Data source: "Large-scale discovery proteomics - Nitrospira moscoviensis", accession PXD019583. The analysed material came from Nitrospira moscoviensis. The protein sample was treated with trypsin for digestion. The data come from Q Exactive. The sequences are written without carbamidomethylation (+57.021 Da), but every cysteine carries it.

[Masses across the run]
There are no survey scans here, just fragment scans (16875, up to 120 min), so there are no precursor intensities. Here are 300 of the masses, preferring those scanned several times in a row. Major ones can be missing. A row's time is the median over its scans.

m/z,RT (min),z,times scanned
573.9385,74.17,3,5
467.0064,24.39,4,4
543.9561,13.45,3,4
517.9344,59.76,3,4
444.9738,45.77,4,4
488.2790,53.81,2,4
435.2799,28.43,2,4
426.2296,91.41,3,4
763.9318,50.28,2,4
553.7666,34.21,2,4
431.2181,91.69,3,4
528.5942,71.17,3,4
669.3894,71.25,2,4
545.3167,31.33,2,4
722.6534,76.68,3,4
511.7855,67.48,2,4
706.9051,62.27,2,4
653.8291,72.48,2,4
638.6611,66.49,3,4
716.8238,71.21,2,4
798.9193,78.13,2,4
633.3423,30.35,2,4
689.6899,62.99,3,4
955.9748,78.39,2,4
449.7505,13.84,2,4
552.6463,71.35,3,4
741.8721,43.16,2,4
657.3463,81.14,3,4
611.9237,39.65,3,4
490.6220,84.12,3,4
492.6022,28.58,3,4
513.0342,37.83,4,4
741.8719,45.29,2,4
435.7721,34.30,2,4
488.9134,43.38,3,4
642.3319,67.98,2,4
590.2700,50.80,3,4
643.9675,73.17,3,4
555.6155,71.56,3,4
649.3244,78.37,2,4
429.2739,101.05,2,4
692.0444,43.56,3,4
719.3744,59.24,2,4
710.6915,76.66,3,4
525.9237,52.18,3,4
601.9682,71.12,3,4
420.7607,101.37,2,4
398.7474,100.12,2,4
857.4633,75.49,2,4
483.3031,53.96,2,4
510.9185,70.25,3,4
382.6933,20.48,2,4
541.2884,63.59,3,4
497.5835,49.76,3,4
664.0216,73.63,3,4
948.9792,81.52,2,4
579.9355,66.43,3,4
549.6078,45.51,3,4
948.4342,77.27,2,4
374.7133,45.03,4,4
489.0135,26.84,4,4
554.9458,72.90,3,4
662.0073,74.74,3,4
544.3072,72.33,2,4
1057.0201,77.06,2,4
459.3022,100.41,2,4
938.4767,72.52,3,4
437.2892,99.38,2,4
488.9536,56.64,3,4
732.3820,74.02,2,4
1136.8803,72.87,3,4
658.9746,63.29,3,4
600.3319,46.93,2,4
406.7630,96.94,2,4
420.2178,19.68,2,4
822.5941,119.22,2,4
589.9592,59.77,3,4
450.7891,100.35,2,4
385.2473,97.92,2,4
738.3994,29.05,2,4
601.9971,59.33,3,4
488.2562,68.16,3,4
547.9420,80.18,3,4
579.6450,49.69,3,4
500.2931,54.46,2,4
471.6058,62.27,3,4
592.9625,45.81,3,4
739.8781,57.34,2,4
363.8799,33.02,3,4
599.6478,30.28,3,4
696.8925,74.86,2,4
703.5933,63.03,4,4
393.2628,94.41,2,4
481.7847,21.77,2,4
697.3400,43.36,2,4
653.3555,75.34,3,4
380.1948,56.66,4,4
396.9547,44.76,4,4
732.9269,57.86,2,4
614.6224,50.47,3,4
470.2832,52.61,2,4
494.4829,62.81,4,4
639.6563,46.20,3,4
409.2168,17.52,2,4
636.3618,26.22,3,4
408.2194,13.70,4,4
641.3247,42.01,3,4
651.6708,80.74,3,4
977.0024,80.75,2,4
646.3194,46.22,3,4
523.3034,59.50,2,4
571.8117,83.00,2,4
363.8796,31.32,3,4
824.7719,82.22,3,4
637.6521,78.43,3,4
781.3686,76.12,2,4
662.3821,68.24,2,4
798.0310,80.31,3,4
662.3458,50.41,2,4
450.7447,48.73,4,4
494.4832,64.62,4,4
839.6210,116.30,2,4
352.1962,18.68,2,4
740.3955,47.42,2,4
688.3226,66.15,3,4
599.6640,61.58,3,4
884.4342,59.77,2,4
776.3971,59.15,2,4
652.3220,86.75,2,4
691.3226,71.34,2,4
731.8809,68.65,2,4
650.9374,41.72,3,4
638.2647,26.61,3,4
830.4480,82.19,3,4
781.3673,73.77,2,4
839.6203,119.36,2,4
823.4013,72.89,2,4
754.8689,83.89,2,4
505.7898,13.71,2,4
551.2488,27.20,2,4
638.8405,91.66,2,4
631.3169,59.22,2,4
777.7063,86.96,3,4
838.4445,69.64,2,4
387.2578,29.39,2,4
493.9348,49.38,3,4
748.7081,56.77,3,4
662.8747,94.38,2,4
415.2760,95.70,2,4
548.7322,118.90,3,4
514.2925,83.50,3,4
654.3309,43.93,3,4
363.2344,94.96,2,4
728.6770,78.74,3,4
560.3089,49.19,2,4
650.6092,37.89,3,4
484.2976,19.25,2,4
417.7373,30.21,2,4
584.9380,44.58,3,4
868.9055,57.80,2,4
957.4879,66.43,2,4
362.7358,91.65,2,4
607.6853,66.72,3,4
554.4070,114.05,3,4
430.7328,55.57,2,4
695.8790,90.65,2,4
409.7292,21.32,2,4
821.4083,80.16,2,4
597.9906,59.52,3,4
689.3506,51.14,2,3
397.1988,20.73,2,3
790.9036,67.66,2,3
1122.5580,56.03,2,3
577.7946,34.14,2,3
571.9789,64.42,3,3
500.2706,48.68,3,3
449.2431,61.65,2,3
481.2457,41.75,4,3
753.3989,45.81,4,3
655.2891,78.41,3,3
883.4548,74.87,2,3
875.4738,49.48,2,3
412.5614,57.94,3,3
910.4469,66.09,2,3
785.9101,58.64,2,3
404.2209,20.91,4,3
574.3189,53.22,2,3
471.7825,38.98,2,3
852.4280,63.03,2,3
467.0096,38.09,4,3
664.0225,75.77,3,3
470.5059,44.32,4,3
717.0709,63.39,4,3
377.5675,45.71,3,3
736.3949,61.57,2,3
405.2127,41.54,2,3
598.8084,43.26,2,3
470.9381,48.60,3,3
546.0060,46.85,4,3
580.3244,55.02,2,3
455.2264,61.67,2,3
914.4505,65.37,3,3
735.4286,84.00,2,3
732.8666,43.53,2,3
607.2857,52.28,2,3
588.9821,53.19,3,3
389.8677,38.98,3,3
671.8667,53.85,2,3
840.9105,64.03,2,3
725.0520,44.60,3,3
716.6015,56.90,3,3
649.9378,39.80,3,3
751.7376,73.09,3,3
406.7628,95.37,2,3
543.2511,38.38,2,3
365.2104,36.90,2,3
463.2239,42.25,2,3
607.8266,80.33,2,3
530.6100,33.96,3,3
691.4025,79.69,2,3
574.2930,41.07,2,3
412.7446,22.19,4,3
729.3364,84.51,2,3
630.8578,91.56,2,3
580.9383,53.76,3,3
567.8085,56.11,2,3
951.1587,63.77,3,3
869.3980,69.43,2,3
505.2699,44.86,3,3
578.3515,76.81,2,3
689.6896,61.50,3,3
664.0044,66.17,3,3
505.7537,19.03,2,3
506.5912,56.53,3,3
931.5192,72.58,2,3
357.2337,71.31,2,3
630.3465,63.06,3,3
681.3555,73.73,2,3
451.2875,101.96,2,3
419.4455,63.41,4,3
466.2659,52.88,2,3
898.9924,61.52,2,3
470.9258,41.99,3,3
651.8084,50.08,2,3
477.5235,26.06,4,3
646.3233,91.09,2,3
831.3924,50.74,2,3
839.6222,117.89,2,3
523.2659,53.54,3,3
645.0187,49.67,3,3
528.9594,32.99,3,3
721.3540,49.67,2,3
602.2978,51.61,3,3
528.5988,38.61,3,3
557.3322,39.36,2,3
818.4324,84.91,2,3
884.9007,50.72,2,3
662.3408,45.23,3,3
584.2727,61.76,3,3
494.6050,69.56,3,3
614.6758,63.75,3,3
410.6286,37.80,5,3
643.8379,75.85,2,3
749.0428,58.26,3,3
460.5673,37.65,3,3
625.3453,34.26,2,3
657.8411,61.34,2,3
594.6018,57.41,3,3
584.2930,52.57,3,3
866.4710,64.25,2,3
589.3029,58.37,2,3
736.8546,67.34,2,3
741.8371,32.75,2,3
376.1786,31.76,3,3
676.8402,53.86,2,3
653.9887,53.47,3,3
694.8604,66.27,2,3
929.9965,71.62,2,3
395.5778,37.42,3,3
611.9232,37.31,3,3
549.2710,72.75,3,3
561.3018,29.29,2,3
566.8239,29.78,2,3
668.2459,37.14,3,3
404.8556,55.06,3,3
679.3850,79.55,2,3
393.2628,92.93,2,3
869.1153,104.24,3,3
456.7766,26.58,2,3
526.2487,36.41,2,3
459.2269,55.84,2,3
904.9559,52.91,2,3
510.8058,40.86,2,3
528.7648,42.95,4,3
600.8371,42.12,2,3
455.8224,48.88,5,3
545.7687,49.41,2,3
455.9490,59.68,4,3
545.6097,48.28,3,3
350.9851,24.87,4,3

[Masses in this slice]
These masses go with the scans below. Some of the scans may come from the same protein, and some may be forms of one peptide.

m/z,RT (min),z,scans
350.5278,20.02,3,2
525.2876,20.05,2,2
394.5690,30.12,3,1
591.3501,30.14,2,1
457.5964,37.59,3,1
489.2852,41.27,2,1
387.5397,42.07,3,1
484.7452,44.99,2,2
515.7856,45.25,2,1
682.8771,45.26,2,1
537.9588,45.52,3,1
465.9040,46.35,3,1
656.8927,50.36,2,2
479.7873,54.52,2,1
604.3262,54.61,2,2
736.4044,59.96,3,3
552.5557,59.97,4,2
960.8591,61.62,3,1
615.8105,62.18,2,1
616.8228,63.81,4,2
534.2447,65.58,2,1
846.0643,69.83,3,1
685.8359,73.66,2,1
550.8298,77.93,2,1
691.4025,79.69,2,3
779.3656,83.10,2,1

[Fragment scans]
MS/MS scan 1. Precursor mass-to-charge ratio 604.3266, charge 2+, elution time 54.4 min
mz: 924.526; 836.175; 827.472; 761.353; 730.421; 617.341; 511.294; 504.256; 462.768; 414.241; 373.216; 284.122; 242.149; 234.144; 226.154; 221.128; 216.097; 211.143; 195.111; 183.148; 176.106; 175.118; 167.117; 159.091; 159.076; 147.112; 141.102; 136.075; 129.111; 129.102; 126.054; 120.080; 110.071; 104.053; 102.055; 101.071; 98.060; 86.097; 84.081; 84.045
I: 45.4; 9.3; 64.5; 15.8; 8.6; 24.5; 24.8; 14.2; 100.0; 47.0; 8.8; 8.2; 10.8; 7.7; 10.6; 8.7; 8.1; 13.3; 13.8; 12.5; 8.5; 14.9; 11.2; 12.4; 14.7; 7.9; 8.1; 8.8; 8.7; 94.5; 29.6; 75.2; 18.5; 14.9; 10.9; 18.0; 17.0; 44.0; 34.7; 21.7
Top hit: DAPPPLIMPTR 99%
Protein: Putative Sulfite reductase, contains SirA-like domain (NITMOv2_0334, A0A0K2G838)
Interpreted peaks: {"86.10": "imm(L/I)", "104.05": "imm(M)", "159.08": "a_2", "167.12": "PP-CO internal", "175.12": "y_1", "183.15": "PL-CO internal", "195.11": "PP internal", "211.14": "PL internal", "284.12": "b_3", "373.22": "y_3", "414.24": "y_7++", "462.77": "y_8++", "504.26": "y_4", "511.29": "y_9++", "617.34": "y_5", "730.42": "y_6", "827.47": "y_7", "924.53": "y_8"}

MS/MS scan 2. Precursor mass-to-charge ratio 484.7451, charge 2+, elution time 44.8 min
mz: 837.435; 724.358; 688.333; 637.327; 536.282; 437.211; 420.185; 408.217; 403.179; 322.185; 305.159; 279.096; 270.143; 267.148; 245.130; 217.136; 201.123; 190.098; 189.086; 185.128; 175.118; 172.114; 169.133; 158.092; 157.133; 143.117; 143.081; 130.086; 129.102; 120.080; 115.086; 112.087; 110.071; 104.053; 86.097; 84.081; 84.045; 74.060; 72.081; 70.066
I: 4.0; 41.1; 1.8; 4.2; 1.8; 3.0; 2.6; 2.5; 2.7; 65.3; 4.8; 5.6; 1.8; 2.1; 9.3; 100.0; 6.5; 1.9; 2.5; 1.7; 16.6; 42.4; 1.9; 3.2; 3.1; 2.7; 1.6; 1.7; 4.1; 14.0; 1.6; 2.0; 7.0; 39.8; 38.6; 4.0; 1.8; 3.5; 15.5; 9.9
Top hit: MISTVDFR 99%
Protein: Elongation factor P (efp, A0A0K2GC09)
Interpreted peaks: {"72.08": "imm(V)", "74.06": "imm(T)", "86.10": "imm(L/I)", "104.05": "imm(M)", "112.09": "imm(R-NH3)", "120.08": "imm(F)", "158.09": "y_1-NH3", "175.12": "y_1", "189.09": "ST internal", "201.12": "IS internal", "217.14": "a_2", "245.13": "b_2", "305.16": "y_2-NH3", "322.19": "y_2", "403.18": "STVD internal", "420.19": "y_3-NH3", "437.21": "y_3", "536.28": "y_4", "637.33": "y_5", "724.36": "y_6", "837.44": "y_7"}

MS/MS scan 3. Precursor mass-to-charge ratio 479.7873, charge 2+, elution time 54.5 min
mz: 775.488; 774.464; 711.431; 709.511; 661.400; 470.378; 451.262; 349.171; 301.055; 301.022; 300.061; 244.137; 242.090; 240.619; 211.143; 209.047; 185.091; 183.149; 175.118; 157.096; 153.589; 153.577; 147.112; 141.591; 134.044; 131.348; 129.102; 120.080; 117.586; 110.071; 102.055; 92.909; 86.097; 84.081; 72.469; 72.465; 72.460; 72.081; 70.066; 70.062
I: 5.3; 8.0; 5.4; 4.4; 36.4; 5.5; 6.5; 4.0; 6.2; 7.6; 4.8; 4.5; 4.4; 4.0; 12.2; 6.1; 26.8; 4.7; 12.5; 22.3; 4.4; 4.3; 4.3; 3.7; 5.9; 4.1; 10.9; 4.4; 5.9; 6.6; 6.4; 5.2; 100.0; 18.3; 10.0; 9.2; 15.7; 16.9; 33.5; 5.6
Top hit: SPLPIYLR 90%
Protein: asparagine synthase (glutamine-hydrolyzing) (asnB, A0A0K2GGP6)
Interpreted peaks: {"70.07": "imm(P)", "86.10": "imm(L/I)", "157.10": "a_2", "175.12": "y_1", "183.15": "PL-CO internal", "185.09": "b_2", "211.14": "PL internal", "451.26": "y_3", "661.40": "y_5"}

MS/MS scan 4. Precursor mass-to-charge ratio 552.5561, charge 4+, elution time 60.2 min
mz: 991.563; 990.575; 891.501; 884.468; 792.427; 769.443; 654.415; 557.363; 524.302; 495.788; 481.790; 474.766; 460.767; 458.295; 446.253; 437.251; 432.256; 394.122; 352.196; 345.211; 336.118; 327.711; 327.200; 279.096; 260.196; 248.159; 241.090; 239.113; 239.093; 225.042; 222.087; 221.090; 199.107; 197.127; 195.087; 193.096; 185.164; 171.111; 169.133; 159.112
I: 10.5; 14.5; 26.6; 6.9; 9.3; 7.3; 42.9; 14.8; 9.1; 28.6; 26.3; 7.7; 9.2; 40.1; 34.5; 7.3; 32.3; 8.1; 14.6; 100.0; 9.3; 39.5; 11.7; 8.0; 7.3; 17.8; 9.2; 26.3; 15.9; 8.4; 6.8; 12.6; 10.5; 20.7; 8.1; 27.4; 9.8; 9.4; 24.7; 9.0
Top hit: THLKGPTGVVIGYDDPVLPTK 99%
Protein: Multifunctional fusion protein (rplJL, A0A0K2G9H7)
Interpreted peaks: {"169.13": "PV-CO internal", "171.11": "IG internal", "193.10": "GY-CO internal", "197.13": "PV internal", "199.11": "PT internal", "221.09": "GY internal", "239.11": "b_2", "248.16": "y_2", "279.10": "YD internal", "327.20": "y_3-H2O", "327.71": "y_6++", "336.12": "GYD internal", "345.21": "y_3", "352.20": "b_3", "394.12": "YDD internal", "437.25": "b_9-H2O++", "446.25": "b_9++", "458.30": "y_4", "495.79": "b_10++", "557.36": "y_5", "654.42": "y_6", "769.44": "y_7", "792.43": "b_8", "884.47": "y_8", "891.50": "b_9", "990.58": "b_10"}

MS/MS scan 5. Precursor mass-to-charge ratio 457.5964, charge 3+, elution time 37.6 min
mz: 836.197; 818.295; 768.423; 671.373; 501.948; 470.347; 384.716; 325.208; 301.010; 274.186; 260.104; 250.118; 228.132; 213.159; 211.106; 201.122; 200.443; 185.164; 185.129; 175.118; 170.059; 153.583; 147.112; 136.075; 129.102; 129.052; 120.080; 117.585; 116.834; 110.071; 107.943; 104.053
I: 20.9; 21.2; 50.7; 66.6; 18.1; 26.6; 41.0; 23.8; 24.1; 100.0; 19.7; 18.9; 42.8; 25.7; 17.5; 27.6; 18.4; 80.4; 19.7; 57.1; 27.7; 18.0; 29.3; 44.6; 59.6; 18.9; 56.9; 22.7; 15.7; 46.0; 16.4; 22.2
Top hit: VLLNYPPGKDVR 90%
Protein: Valine--tRNA ligase (valS, A0A0K2GDE5)
Interpreted peaks: {"136.08": "imm(Y)", "175.12": "y_1", "185.16": "a_2", "213.16": "b_2", "228.13": "LN internal", "274.19": "y_2", "384.72": "y_7++", "671.37": "y_6", "768.42": "y_7"}

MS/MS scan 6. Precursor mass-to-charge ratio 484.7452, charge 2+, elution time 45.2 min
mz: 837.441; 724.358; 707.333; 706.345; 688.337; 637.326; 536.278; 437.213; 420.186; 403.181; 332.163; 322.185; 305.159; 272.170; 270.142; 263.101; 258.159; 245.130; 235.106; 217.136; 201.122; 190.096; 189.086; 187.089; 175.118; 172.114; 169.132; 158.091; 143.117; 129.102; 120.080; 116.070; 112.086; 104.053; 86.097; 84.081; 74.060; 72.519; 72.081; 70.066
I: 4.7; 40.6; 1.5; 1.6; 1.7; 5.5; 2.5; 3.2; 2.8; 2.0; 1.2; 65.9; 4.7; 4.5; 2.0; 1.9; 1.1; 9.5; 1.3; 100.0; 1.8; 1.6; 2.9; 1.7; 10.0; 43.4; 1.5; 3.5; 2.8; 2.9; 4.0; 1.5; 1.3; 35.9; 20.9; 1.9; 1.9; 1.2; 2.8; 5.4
The same precursor as scan 2 and at about the same time. The peaks in common include that scan's b_2, y_1, y_2, y_3, y_4, y_5, y_6 and y_7.
Top hit: MISTVDFR 99%
Protein: Elongation factor P (efp, A0A0K2GC09)
Interpreted peaks: {"72.08": "imm(V)", "74.06": "imm(T)", "86.10": "imm(L/I)", "104.05": "imm(M)", "112.09": "imm(R-NH3)", "120.08": "imm(F)", "158.09": "y_1-NH3", "175.12": "y_1", "189.09": "ST internal", "201.12": "IS internal", "217.14": "a_2", "235.11": "DF-CO internal", "245.13": "b_2", "263.10": "DF internal", "305.16": "y_2-NH3", "322.19": "y_2", "332.16": "b_3", "403.18": "STVD internal", "420.19": "y_3-NH3", "437.21": "y_3", "536.28": "y_4", "637.33": "y_5", "706.35": "y_6-H2O", "707.33": "y_6-NH3", "724.36": "y_6", "837.44": "y_7"}

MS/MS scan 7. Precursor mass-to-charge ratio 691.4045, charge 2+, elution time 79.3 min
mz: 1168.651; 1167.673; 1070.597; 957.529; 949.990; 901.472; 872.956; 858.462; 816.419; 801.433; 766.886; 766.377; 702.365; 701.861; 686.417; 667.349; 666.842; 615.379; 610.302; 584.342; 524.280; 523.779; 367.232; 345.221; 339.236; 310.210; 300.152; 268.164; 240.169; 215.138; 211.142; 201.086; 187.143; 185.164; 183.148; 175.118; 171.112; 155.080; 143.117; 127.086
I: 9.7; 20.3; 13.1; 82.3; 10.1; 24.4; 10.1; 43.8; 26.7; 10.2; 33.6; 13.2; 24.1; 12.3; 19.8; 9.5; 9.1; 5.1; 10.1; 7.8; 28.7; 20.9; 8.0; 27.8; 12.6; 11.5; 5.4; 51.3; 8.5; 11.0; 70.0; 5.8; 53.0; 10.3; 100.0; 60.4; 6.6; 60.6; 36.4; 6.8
Top hit: TIPIVGDAILVDR 99%
Protein: Valine--tRNA ligase (valS, A0A0K2GDE5)
Interpreted peaks: {"175.12": "y_1", "187.14": "a_2", "215.14": "b_2", "300.15": "DAI internal", "310.21": "PIV internal", "367.23": "PIVG internal", "584.34": "y_11++", "615.38": "y_5", "686.42": "y_6", "801.43": "y_7", "858.46": "y_8", "957.53": "y_9", "1167.67": "y_11"}

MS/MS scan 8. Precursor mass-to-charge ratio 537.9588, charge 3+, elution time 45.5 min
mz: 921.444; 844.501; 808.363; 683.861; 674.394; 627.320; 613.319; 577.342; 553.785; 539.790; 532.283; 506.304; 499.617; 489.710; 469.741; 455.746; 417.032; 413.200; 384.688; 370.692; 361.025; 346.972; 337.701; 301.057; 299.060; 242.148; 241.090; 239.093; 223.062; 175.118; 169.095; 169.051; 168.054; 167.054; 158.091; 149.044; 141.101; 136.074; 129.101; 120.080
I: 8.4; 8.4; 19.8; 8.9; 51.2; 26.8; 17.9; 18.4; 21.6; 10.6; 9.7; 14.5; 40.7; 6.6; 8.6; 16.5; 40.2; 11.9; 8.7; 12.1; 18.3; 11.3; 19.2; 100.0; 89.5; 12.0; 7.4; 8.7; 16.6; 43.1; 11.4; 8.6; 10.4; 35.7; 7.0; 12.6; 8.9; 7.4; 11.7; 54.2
Top hit: DRRPNEGLPAFIAR 99%
Protein: Putative Sulfite reductase, contains SirA-like domain (NITMOv2_0334, A0A0K2G838)
Interpreted peaks: {"120.08": "imm(F)", "158.09": "y_1-NH3", "175.12": "y_1", "337.70": "y_6++", "384.69": "b_6++", "413.20": "b_7++", "469.74": "b_8++", "499.62": "y_13+++", "506.30": "y_4", "532.28": "parent-NH3+++", "553.79": "b_10++", "577.34": "y_5", "627.32": "b_11++", "674.39": "y_6", "683.86": "b_12++", "808.36": "b_7-NH3", "844.50": "y_8", "921.44": "b_8-NH3"}

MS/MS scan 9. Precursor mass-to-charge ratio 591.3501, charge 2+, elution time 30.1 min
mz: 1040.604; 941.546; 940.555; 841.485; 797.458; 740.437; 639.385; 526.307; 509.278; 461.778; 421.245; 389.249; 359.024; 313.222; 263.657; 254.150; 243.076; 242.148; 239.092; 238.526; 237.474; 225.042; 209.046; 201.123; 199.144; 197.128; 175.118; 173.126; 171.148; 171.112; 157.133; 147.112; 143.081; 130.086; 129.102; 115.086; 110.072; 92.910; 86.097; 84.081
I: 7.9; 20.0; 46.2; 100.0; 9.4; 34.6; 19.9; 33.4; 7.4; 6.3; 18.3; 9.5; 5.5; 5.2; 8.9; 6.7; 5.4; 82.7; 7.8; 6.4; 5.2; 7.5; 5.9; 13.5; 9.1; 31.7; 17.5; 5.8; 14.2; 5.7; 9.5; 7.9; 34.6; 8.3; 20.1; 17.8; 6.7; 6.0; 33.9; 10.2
Top hit: AAVVTTIHTLR 99%
Protein: Methionine synthase (metH, A0A0K2GCU2)
Interpreted peaks: {"86.10": "imm(L/I)", "110.07": "imm(H)", "115.09": "a_2", "143.08": "b_2", "171.11": "AV internal", "171.15": "VV-CO internal", "173.13": "VT-CO internal", "175.12": "y_1", "199.14": "VV internal", "201.12": "VT internal", "242.15": "b_3", "389.25": "y_3", "421.25": "y_7++", "461.78": "y_8-H2O++", "509.28": "y_4-NH3", "526.31": "y_4", "639.39": "y_5", "740.44": "y_6", "841.49": "y_7", "940.56": "y_8"}

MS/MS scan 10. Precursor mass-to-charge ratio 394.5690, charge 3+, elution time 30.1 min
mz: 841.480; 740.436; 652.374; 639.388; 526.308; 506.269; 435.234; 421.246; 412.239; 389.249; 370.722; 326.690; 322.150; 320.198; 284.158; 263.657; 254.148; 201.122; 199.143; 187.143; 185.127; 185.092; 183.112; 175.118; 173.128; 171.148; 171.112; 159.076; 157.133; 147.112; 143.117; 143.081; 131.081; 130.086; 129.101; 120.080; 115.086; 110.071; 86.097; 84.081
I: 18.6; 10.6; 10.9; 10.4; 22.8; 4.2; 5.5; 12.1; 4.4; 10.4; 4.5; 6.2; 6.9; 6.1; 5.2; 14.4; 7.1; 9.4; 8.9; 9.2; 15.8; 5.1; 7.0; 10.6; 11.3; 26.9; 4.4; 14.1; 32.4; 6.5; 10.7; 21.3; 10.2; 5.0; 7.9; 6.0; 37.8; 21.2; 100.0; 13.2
Same neutral mass as scan 9, at another charge and at about the same time. Recurring here: scan 9's b_2, y_1, y_3, y_4, y_5, y_6, y_7 and y_7++.
Top hit: AAVVTTIHTLR 99%
Protein: Methionine synthase (metH, A0A0K2GCU2)
Interpreted peaks: {"86.10": "imm(L/I)", "110.07": "imm(H)", "115.09": "a_2", "143.08": "b_2", "143.12": "AV-CO internal", "171.11": "AV internal", "171.15": "VV-CO internal", "173.13": "VT-CO internal", "175.12": "y_1", "183.11": "VT-H2O internal", "199.14": "VV internal", "201.12": "VT internal", "263.66": "y_4++", "320.20": "y_5++", "370.72": "y_6++", "389.25": "y_3", "412.24": "y_7-H2O++", "421.25": "y_7++", "526.31": "y_4", "639.39": "y_5", "740.44": "y_6", "841.48": "y_7"}

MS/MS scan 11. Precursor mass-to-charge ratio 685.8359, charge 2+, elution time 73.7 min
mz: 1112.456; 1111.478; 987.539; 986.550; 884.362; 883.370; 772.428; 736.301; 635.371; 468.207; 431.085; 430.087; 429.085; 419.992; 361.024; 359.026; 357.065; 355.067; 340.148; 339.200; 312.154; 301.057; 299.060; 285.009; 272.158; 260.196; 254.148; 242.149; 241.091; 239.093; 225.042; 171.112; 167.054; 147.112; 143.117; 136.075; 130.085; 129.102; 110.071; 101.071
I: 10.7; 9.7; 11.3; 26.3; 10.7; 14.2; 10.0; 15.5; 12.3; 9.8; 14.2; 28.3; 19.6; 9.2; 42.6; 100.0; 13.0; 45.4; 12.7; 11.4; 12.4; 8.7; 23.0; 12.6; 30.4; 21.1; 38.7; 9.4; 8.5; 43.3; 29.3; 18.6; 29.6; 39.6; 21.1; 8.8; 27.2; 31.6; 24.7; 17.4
Top hit: [-17.0265]-QDIQMHFVELK 99%
Protein: Putative Sulfite reductase, contains SirA-like domain (NITMOv2_0334, A0A0K2G838)
Interpreted peaks: {"101.07": "imm(Q)", "110.07": "imm(H)", "129.10": "y_1-H2O", "130.09": "y_1-NH3", "147.11": "y_1", "260.20": "y_2", "312.15": "a_3", "340.15": "b_3", "468.21": "b_4", "635.37": "y_5", "736.30": "b_6", "772.43": "y_6", "883.37": "b_7", "1111.48": "b_9"}

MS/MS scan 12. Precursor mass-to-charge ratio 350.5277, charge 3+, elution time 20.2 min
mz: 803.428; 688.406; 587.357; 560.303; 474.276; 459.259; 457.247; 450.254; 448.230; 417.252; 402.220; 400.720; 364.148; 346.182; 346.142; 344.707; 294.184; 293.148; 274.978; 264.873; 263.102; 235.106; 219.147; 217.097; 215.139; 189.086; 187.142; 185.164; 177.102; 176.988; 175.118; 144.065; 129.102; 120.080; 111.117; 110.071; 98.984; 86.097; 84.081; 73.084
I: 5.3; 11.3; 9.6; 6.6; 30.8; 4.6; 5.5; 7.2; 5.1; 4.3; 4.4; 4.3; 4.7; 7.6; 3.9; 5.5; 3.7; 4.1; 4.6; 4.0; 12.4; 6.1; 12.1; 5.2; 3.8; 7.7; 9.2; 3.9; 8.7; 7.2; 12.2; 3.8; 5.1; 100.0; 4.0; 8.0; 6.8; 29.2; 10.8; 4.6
Top hit: VFDTLGNRK 99%
Protein: Putative Sulfite reductase, contains SirA-like domain (NITMOv2_0334, A0A0K2G838)
Interpreted peaks: {"84.08": "imm(K-NH3)", "86.10": "imm(L/I)", "120.08": "imm(F)", "129.10": "y_1-H2O", "187.14": "TL-CO internal", "215.14": "TL internal", "219.15": "a_2", "235.11": "FD-CO internal", "263.10": "FD internal", "294.18": "y_5++", "344.71": "y_6++", "364.15": "FDT internal", "402.22": "y_7++", "417.25": "y_3", "457.25": "y_4-NH3", "474.28": "y_4", "587.36": "y_5", "688.41": "y_6", "803.43": "y_7"}

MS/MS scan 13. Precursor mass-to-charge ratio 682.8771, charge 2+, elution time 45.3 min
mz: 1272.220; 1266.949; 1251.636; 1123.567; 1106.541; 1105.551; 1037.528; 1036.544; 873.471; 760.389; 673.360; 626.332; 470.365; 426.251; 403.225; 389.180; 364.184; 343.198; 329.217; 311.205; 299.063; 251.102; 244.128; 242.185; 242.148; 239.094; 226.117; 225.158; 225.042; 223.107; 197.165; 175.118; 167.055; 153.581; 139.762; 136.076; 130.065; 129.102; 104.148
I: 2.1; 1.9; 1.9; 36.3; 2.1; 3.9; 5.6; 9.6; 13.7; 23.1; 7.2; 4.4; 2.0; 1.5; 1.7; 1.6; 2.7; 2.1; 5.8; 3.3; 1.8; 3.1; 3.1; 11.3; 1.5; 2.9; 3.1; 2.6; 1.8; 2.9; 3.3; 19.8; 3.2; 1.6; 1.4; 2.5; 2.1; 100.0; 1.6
Top hit: LKSYLSGNVLDR 99%
Protein: Elongation factor P (efp, A0A0K2GC09)
Interpreted peaks: {"136.08": "imm(Y)", "175.12": "y_1", "223.11": "SY-CO internal", "225.16": "b_2-NH3", "242.19": "b_2", "251.10": "SY internal", "311.21": "b_3-H2O", "329.22": "b_3", "364.18": "SYL internal", "403.23": "y_3", "626.33": "y_11++", "673.36": "y_6", "760.39": "y_7", "873.47": "y_8", "1036.54": "y_9", "1105.55": "y_10-H2O", "1106.54": "y_10-NH3", "1123.57": "y_10"}

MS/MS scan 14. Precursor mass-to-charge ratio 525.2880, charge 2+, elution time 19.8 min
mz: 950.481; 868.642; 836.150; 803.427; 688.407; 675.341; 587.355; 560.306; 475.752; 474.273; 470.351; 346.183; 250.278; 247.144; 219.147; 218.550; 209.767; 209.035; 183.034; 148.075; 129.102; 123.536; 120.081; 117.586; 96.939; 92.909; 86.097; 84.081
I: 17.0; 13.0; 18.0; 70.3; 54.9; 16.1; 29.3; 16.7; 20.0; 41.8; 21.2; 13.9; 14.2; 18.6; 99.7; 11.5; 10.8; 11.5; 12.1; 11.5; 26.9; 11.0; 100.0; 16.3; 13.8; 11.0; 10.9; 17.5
Same neutral mass as scan 12, at another charge and at about the same time. Shared peaks include that scan's y_4, y_5, y_6 and y_7.
Top hit: VFDTLGNRK 99%
Protein: Putative Sulfite reductase, contains SirA-like domain (NITMOv2_0334, A0A0K2G838)
Interpreted peaks: {"84.08": "imm(K-NH3)", "86.10": "imm(L/I)", "120.08": "imm(F)", "129.10": "y_1-H2O", "219.15": "a_2", "247.14": "b_2", "474.27": "y_4", "475.75": "y_8++", "587.36": "y_5", "688.41": "y_6", "803.43": "y_7"}

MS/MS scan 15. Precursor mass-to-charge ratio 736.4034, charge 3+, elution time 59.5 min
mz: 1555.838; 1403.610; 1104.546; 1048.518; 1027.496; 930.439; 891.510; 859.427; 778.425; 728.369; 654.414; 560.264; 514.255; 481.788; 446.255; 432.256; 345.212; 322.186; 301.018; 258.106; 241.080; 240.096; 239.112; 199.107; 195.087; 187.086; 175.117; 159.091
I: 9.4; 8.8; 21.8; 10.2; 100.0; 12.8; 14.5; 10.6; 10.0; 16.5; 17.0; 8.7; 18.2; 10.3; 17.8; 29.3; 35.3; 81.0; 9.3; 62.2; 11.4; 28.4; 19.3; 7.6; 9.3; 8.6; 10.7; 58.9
The same neutral mass as scan 4, at another charge. Shared peaks include scan 4's b_2, b_9, b_9++, y_3 and y_6.
Top hit: THLKGPTGVVIGYDDPVLPTK 90%
Protein: Multifunctional fusion protein (rplJL, A0A0K2G9H7)
Interpreted peaks: {"239.11": "b_2", "345.21": "y_3", "446.26": "b_9++", "654.41": "y_6", "778.43": "y_15-H2O++", "891.51": "b_9", "1104.55": "y_10", "1555.84": "y_15-H2O"}

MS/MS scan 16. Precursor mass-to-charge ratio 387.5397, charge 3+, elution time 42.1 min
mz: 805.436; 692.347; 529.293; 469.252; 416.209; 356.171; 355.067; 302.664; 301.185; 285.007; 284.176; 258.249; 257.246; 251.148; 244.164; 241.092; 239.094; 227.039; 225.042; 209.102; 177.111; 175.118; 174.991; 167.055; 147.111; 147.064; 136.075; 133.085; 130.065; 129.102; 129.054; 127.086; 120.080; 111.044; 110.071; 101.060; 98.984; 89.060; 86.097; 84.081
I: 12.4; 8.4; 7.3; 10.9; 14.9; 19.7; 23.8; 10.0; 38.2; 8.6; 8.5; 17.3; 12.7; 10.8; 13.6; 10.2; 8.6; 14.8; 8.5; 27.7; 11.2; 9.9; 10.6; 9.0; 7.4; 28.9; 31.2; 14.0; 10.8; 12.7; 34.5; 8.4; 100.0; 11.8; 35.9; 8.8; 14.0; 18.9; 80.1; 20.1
Top hit: FAHLYLDGPK 99%
Protein: Valine--tRNA ligase (valS, A0A0K2GDE5)
Interpreted peaks: {"84.08": "imm(K-NH3)", "86.10": "imm(L/I)", "110.07": "imm(H)", "120.08": "imm(F)", "129.10": "y_1-H2O", "136.08": "imm(Y)", "147.11": "y_1", "209.10": "AH internal", "244.16": "y_2", "251.15": "HL internal", "301.19": "y_3", "356.17": "b_3", "416.21": "y_4", "469.25": "b_4", "529.29": "y_5", "805.44": "y_7"}

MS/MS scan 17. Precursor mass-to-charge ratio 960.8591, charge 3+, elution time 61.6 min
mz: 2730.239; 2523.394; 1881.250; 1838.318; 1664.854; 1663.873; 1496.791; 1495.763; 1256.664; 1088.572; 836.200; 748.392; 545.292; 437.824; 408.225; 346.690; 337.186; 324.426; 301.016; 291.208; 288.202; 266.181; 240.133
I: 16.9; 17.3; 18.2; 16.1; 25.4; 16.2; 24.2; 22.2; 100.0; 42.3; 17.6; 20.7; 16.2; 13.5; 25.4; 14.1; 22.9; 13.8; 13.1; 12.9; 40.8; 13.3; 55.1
Top hit: QAVAAKPAAIQPAPAPAAPAPTGAPVYDLR 60%
Protein: Putative Sulfite reductase, contains SirA-like domain (NITMOv2_0334, A0A0K2G838), if the peptide is right
Interpreted peaks: {"240.13": "PAA internal", "288.20": "y_2", "337.19": "PAPA internal", "408.23": "y_7-H2O++", "748.39": "y_15++", "1088.57": "y_10", "1256.66": "y_12", "1495.76": "y_15", "1663.87": "y_17"}

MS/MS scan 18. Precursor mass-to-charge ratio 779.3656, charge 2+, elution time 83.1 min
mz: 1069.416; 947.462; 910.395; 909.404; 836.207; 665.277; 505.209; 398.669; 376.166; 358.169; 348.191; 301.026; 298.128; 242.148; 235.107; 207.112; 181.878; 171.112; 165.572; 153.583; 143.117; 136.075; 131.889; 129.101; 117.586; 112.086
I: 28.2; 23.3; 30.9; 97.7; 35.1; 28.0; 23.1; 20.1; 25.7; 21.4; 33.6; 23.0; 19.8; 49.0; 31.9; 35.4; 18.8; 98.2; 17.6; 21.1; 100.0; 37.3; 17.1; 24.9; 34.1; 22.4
Top hit: AVAYLMPFMEEEK 90%
Protein: Methionine synthase (metH, A0A0K2GCU2)
Interpreted peaks: {"129.10": "y_1-H2O", "136.08": "imm(Y)", "143.12": "a_2", "171.11": "b_2", "207.11": "AY-CO internal", "235.11": "AY internal", "242.15": "b_3", "348.19": "AYL internal", "376.17": "MPF internal", "505.21": "PFME internal", "665.28": "y_5", "909.40": "y_7"}

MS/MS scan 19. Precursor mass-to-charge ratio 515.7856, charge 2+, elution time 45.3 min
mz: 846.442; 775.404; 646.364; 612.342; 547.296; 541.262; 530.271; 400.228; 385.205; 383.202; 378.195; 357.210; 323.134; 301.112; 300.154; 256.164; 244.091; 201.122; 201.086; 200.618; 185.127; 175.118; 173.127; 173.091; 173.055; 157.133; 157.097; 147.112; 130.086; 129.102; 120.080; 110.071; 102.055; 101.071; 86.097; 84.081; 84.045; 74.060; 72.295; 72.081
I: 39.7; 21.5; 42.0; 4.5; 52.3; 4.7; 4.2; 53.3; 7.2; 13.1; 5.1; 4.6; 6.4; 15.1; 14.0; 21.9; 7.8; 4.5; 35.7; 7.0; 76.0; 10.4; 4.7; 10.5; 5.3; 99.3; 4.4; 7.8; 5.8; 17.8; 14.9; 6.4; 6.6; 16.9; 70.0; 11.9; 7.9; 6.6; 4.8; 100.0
Top hit: ALAEVFPAGR 99%
Protein: Putative Sulfite reductase, contains SirA-like domain (NITMOv2_0334, A0A0K2G838)
Interpreted peaks: {"72.08": "imm(V)", "84.05": "imm(E-H2O)", "86.10": "imm(L/I)", "102.06": "imm(E)", "120.08": "imm(F)", "157.13": "a_2", "173.09": "AE-CO internal", "175.12": "y_1", "185.13": "b_2", "201.09": "AE internal", "256.16": "b_3", "300.15": "AEV internal", "357.21": "a_4", "383.20": "y_4-NH3", "385.21": "b_4", "400.23": "y_4", "530.27": "y_5-NH3", "547.30": "y_5", "646.36": "y_6", "775.40": "y_7", "846.44": "y_8"}

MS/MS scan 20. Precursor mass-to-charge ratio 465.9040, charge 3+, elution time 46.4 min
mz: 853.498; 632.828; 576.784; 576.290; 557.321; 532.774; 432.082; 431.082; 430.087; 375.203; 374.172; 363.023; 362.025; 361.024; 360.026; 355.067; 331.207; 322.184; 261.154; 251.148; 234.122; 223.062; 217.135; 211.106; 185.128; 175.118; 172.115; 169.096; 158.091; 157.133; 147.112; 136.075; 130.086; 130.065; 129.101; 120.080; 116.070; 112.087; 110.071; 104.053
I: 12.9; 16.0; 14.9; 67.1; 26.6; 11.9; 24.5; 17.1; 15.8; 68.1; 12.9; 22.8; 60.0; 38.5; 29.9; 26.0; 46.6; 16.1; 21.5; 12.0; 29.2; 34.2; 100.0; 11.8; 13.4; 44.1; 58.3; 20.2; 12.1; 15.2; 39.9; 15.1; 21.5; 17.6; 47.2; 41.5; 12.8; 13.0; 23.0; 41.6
Top hit: MISTVDFRN[+0.9840]GVR 98%
Protein: Elongation factor P (efp, A0A0K2GC09)
Interpreted peaks: {"104.05": "imm(M)", "112.09": "imm(R-NH3)", "120.08": "imm(F)", "158.09": "y_1-NH3", "175.12": "y_1", "217.14": "a_2", "331.21": "y_3", "375.20": "y_6++", "532.77": "y_9++", "576.29": "y_10++", "632.83": "y_11++"}

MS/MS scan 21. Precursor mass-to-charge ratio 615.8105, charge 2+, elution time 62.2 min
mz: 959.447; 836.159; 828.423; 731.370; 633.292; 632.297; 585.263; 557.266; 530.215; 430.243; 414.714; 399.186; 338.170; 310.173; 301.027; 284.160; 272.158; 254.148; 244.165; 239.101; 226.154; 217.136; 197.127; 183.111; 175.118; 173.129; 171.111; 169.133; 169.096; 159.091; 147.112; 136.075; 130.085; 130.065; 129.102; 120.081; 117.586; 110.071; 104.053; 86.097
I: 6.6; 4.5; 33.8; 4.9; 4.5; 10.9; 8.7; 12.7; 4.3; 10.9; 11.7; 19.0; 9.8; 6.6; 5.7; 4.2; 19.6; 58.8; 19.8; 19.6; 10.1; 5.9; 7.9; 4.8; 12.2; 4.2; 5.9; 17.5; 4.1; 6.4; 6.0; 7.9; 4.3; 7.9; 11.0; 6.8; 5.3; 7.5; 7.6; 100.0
Top hit: ASIMPVSDWPK 99%
Protein: Valine--tRNA ligase (valS, A0A0K2GDE5)
Interpreted peaks: {"86.10": "imm(L/I)", "104.05": "imm(M)", "129.10": "y_1-H2O", "130.09": "y_1-NH3", "147.11": "y_1", "159.09": "imm(W)", "169.13": "PV-CO internal", "197.13": "PV internal", "226.15": "y_2-H2O", "244.17": "y_2", "254.15": "b_3-H2O", "272.16": "b_3", "284.16": "PVS internal", "399.19": "PVSD internal", "414.71": "y_7++", "430.24": "y_3", "585.26": "PVSDW internal", "632.30": "y_5", "731.37": "y_6", "828.42": "y_7", "959.45": "y_8"}

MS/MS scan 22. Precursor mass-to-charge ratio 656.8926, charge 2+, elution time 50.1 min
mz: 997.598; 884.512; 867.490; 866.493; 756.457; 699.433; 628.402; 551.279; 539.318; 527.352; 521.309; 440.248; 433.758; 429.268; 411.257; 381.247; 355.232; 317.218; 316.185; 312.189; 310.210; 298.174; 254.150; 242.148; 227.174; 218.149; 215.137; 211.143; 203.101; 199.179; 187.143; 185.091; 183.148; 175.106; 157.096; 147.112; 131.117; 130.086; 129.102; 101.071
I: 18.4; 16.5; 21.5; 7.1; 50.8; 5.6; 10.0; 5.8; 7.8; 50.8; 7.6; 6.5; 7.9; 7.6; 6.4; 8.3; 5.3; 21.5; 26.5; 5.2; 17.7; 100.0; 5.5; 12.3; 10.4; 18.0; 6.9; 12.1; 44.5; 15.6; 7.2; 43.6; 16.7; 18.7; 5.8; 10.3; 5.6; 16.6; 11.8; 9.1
Top hit: TTILQGATPIVAK 99%
Protein: Valine--tRNA ligase (valS, A0A0K2GDE5)
Interpreted peaks: {"101.07": "imm(Q)", "129.10": "y_1-H2O", "130.09": "y_1-NH3", "147.11": "y_1", "175.11": "a_2", "183.15": "PI-CO internal", "185.09": "b_2-H2O", "187.14": "TI-CO internal", "199.18": "IL-CO internal", "203.10": "b_2", "211.14": "PI internal", "215.14": "TI internal", "218.15": "y_2", "227.17": "IL internal", "242.15": "LQ internal", "298.17": "b_3-H2O", "310.21": "PIV internal", "312.19": "TPI internal", "316.19": "b_3", "317.22": "y_3", "355.23": "ILQ internal", "381.25": "PIVA internal", "411.26": "b_4-H2O", "429.27": "b_4", "433.76": "y_9-H2O++", "527.35": "y_5", "539.32": "b_5-H2O", "628.40": "y_6", "699.43": "y_7", "756.46": "y_8", "867.49": "y_9-NH3", "884.51": "y_9", "997.60": "y_10"}

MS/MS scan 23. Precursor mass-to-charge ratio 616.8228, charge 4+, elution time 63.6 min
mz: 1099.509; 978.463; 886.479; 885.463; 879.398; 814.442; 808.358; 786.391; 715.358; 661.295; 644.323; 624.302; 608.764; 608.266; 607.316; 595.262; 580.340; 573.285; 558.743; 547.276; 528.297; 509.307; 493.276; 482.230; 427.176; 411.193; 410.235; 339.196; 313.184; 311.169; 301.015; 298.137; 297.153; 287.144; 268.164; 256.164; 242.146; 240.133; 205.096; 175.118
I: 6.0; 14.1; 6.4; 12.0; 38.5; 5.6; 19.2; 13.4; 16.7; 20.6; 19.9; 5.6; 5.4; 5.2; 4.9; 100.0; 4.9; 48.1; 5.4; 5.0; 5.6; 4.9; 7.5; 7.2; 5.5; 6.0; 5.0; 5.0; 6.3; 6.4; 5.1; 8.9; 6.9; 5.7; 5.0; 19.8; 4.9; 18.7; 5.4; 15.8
Top hit: FGVTAAAPVAVAAAPAAGGGAAAAPAEEK 60%
Protein: Multifunctional fusion protein (rplJL, A0A0K2G9H7), if the peptide is right
Interpreted peaks: {"205.10": "b_2", "240.13": "AAP internal", "268.16": "APV internal", "287.14": "y_5++", "297.15": "PAAG internal", "298.14": "PAE internal", "311.17": "AAAP internal", "313.18": "AVAA internal", "411.19": "PAAGGG internal", "509.31": "PVAVAA internal", "573.29": "y_5", "644.32": "y_6", "715.36": "y_7", "786.39": "y_8", "814.44": "b_9"}

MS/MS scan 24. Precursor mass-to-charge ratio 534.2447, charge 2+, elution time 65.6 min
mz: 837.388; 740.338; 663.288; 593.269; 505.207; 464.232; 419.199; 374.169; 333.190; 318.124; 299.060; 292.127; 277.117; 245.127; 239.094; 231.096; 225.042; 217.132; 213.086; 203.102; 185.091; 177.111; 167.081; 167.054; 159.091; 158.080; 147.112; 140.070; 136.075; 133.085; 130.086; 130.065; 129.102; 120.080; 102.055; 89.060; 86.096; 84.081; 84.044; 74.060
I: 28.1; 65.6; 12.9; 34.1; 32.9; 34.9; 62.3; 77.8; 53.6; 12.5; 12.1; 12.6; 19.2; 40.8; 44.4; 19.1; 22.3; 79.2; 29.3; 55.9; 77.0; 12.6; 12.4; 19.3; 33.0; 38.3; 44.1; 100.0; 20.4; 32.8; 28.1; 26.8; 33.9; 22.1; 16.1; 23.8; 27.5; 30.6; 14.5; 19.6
Top hit: ETPFEMWK 99%
Protein: Putative Sulfite reductase, contains SirA-like domain (NITMOv2_0334, A0A0K2G838)
Interpreted peaks: {"74.06": "imm(T)", "84.04": "imm(E-H2O)", "84.08": "imm(K-NH3)", "102.06": "a_1", "120.08": "imm(F)", "129.10": "y_1-H2O", "130.09": "y_1-NH3", "147.11": "y_1", "159.09": "imm(W)", "203.10": "a_2", "213.09": "b_2-H2O", "231.10": "b_2", "333.19": "y_2", "374.17": "PFE internal", "419.20": "y_6++", "464.23": "y_3", "505.21": "PFEM internal", "593.27": "y_4", "740.34": "y_5", "837.39": "y_6"}

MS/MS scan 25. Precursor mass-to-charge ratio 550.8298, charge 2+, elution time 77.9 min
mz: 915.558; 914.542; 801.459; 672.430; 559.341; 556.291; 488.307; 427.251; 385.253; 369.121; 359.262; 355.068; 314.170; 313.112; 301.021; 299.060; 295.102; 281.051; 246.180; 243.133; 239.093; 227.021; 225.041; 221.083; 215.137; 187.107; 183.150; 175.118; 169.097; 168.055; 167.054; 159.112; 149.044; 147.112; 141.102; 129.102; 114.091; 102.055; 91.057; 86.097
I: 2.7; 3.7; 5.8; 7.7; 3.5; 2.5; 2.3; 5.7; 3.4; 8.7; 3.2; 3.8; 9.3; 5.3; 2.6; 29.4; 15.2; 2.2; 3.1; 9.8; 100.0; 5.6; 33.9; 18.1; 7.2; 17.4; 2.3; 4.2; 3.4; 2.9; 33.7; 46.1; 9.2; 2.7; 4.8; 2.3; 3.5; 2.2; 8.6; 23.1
Top hit: SVLELAELVK 99%
Protein: Multifunctional fusion protein (rplJL, A0A0K2G9H7)
Interpreted peaks: {"86.10": "imm(L/I)", "102.06": "imm(E)", "129.10": "y_1-H2O", "147.11": "y_1", "159.11": "a_2", "169.10": "b_2-H2O", "187.11": "b_2", "246.18": "y_2", "314.17": "ELA internal", "359.26": "y_3", "427.25": "LELA internal", "488.31": "y_4", "559.34": "y_5", "672.43": "y_6", "801.46": "y_7", "914.54": "y_8"}

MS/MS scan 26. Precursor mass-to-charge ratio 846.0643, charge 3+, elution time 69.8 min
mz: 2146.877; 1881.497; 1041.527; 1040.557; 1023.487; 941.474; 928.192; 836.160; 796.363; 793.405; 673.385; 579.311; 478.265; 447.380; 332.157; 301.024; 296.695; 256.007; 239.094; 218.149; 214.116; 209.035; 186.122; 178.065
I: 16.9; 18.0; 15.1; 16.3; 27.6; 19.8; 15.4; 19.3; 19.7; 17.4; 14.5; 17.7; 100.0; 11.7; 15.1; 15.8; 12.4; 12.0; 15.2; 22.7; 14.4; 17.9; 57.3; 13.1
Top hit: NVTACHLAGVCQGEVFDVTPYAK 90%
Protein: Putative Sulfite reductase, contains SirA-like domain (NITMOv2_0334, A0A0K2G838)
Interpreted peaks: {"186.12": "a_2", "214.12": "b_2", "218.15": "y_2", "332.16": "PYA internal", "478.27": "y_4", "579.31": "y_5", "793.41": "y_7", "796.36": "b_7", "1023.49": "b_10"}

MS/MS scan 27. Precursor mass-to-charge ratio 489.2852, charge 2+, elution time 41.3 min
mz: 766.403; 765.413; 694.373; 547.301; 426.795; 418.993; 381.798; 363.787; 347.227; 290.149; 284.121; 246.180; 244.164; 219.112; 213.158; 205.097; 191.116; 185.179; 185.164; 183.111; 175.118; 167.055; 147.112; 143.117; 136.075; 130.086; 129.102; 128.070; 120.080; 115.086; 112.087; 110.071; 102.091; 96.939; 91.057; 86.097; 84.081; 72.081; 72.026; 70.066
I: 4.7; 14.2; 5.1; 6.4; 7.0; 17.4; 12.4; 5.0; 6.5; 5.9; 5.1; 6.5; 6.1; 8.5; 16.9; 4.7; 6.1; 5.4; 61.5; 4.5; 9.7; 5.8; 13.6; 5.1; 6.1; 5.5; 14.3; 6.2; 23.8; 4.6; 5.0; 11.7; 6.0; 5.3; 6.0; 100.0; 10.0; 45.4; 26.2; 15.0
Top hit: LVAFAETVK 99%
Protein: Methionine synthase (metH, A0A0K2GCU2)
Interpreted peaks: {"72.08": "imm(V)", "84.08": "imm(K-NH3)", "86.10": "imm(L/I)", "120.08": "imm(F)", "129.10": "y_1-H2O", "130.09": "y_1-NH3", "147.11": "y_1", "185.16": "a_2", "191.12": "AF-CO internal", "213.16": "b_2", "219.11": "AF internal", "246.18": "y_2", "290.15": "AFA internal", "347.23": "y_3", "547.30": "y_5", "694.37": "y_6", "765.41": "y_7"}

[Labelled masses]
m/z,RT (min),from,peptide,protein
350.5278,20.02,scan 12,VFDTLGNRK,"Putative Sulfite reductase, contains SirA-like domain (A0A0K2G838)"
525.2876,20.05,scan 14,VFDTLGNRK,"Putative Sulfite reductase, contains SirA-like domain (A0A0K2G838)"
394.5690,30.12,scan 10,AAVVTTIHTLR,metH
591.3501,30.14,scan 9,AAVVTTIHTLR,metH
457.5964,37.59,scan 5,VLLNYPPGKDVR,valS
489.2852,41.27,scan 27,LVAFAETVK,metH
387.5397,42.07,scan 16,FAHLYLDGPK,valS
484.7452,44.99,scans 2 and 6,MISTVDFR,efp
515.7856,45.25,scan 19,ALAEVFPAGR,"Putative Sulfite reductase, contains SirA-like domain (A0A0K2G838)"
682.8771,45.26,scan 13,LKSYLSGNVLDR,efp
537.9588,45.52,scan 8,DRRPNEGLPAFIAR,"Putative Sulfite reductase, contains SirA-like domain (A0A0K2G838)"
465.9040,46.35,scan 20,MISTVDFRN[+0.9840]GVR,efp
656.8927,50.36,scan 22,TTILQGATPIVAK,valS
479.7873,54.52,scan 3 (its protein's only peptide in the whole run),SPLPIYLR,asnB (rests on one peptide)
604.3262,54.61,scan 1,DAPPPLIMPTR,"Putative Sulfite reductase, contains SirA-like domain (A0A0K2G838)"
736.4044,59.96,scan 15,THLKGPTGVVIGYDDPVLPTK,rplJL
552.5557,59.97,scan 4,THLKGPTGVVIGYDDPVLPTK,rplJL
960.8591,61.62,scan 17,QAVAAKPAAIQPAPAPAAPAPTGAPVYDLR (uncertain),"Putative Sulfite reductase, contains SirA-like domain (A0A0K2G838), if the peptide is right"
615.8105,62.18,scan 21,ASIMPVSDWPK,valS
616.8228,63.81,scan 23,FGVTAAAPVAVAAAPAAGGGAAAAPAEEK (uncertain),"rplJL, if the peptide is right"
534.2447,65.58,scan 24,ETPFEMWK,"Putative Sulfite reductase, contains SirA-like domain (A0A0K2G838)"
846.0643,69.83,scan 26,NVTACHLAGVCQGEVFDVTPYAK,"Putative Sulfite reductase, contains SirA-like domain (A0A0K2G838)"
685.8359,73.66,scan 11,[-17.0265]-QDIQMHFVELK,"Putative Sulfite reductase, contains SirA-like domain (A0A0K2G838)"
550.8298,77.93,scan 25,SVLELAELVK,rplJL
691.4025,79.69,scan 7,TIPIVGDAILVDR,valS
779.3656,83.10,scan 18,AVAYLMPFMEEEK,metH

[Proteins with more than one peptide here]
- Scans 1, 8, 11, 12, 14, 19, 24 and 26: 7 peptides of Putative Sulfite reductase, contains SirA-like domain (NITMOv2_0334, A0A0K2G838). These scans cover residues 100-110, 136-158, 247-255, 302-312, 331-338, 445-454 and 538-551 of its 832 residues. Scan 17 may belong here too.
- Scans 2, 6, 13 and 20: 3 peptides of Elongation factor P (efp, A0A0K2GC09). These scans cover residues 1-12 and 41-52 of its 186 residues.
- Scans 4, 15 and 25: 2 peptides of Multifunctional fusion protein (rplJL, A0A0K2G9H7). These scans cover residues 72-92 and 199-208 of its 312 residues. Scan 23 may belong here too.
- Scans 5, 7, 16, 21 and 22: 5 peptides of Valine--tRNA ligase (valS, A0A0K2GDE5). These scans cover residues 257-269, 448-460, 616-625, 771-782 and 811-821 of its 913 residues.
- Scans 9, 10, 18 and 27: 3 peptides of Methionine synthase (metH, A0A0K2GCU2). These scans cover residues 635-643, 729-741 and 1024-1034 of its 1232 residues.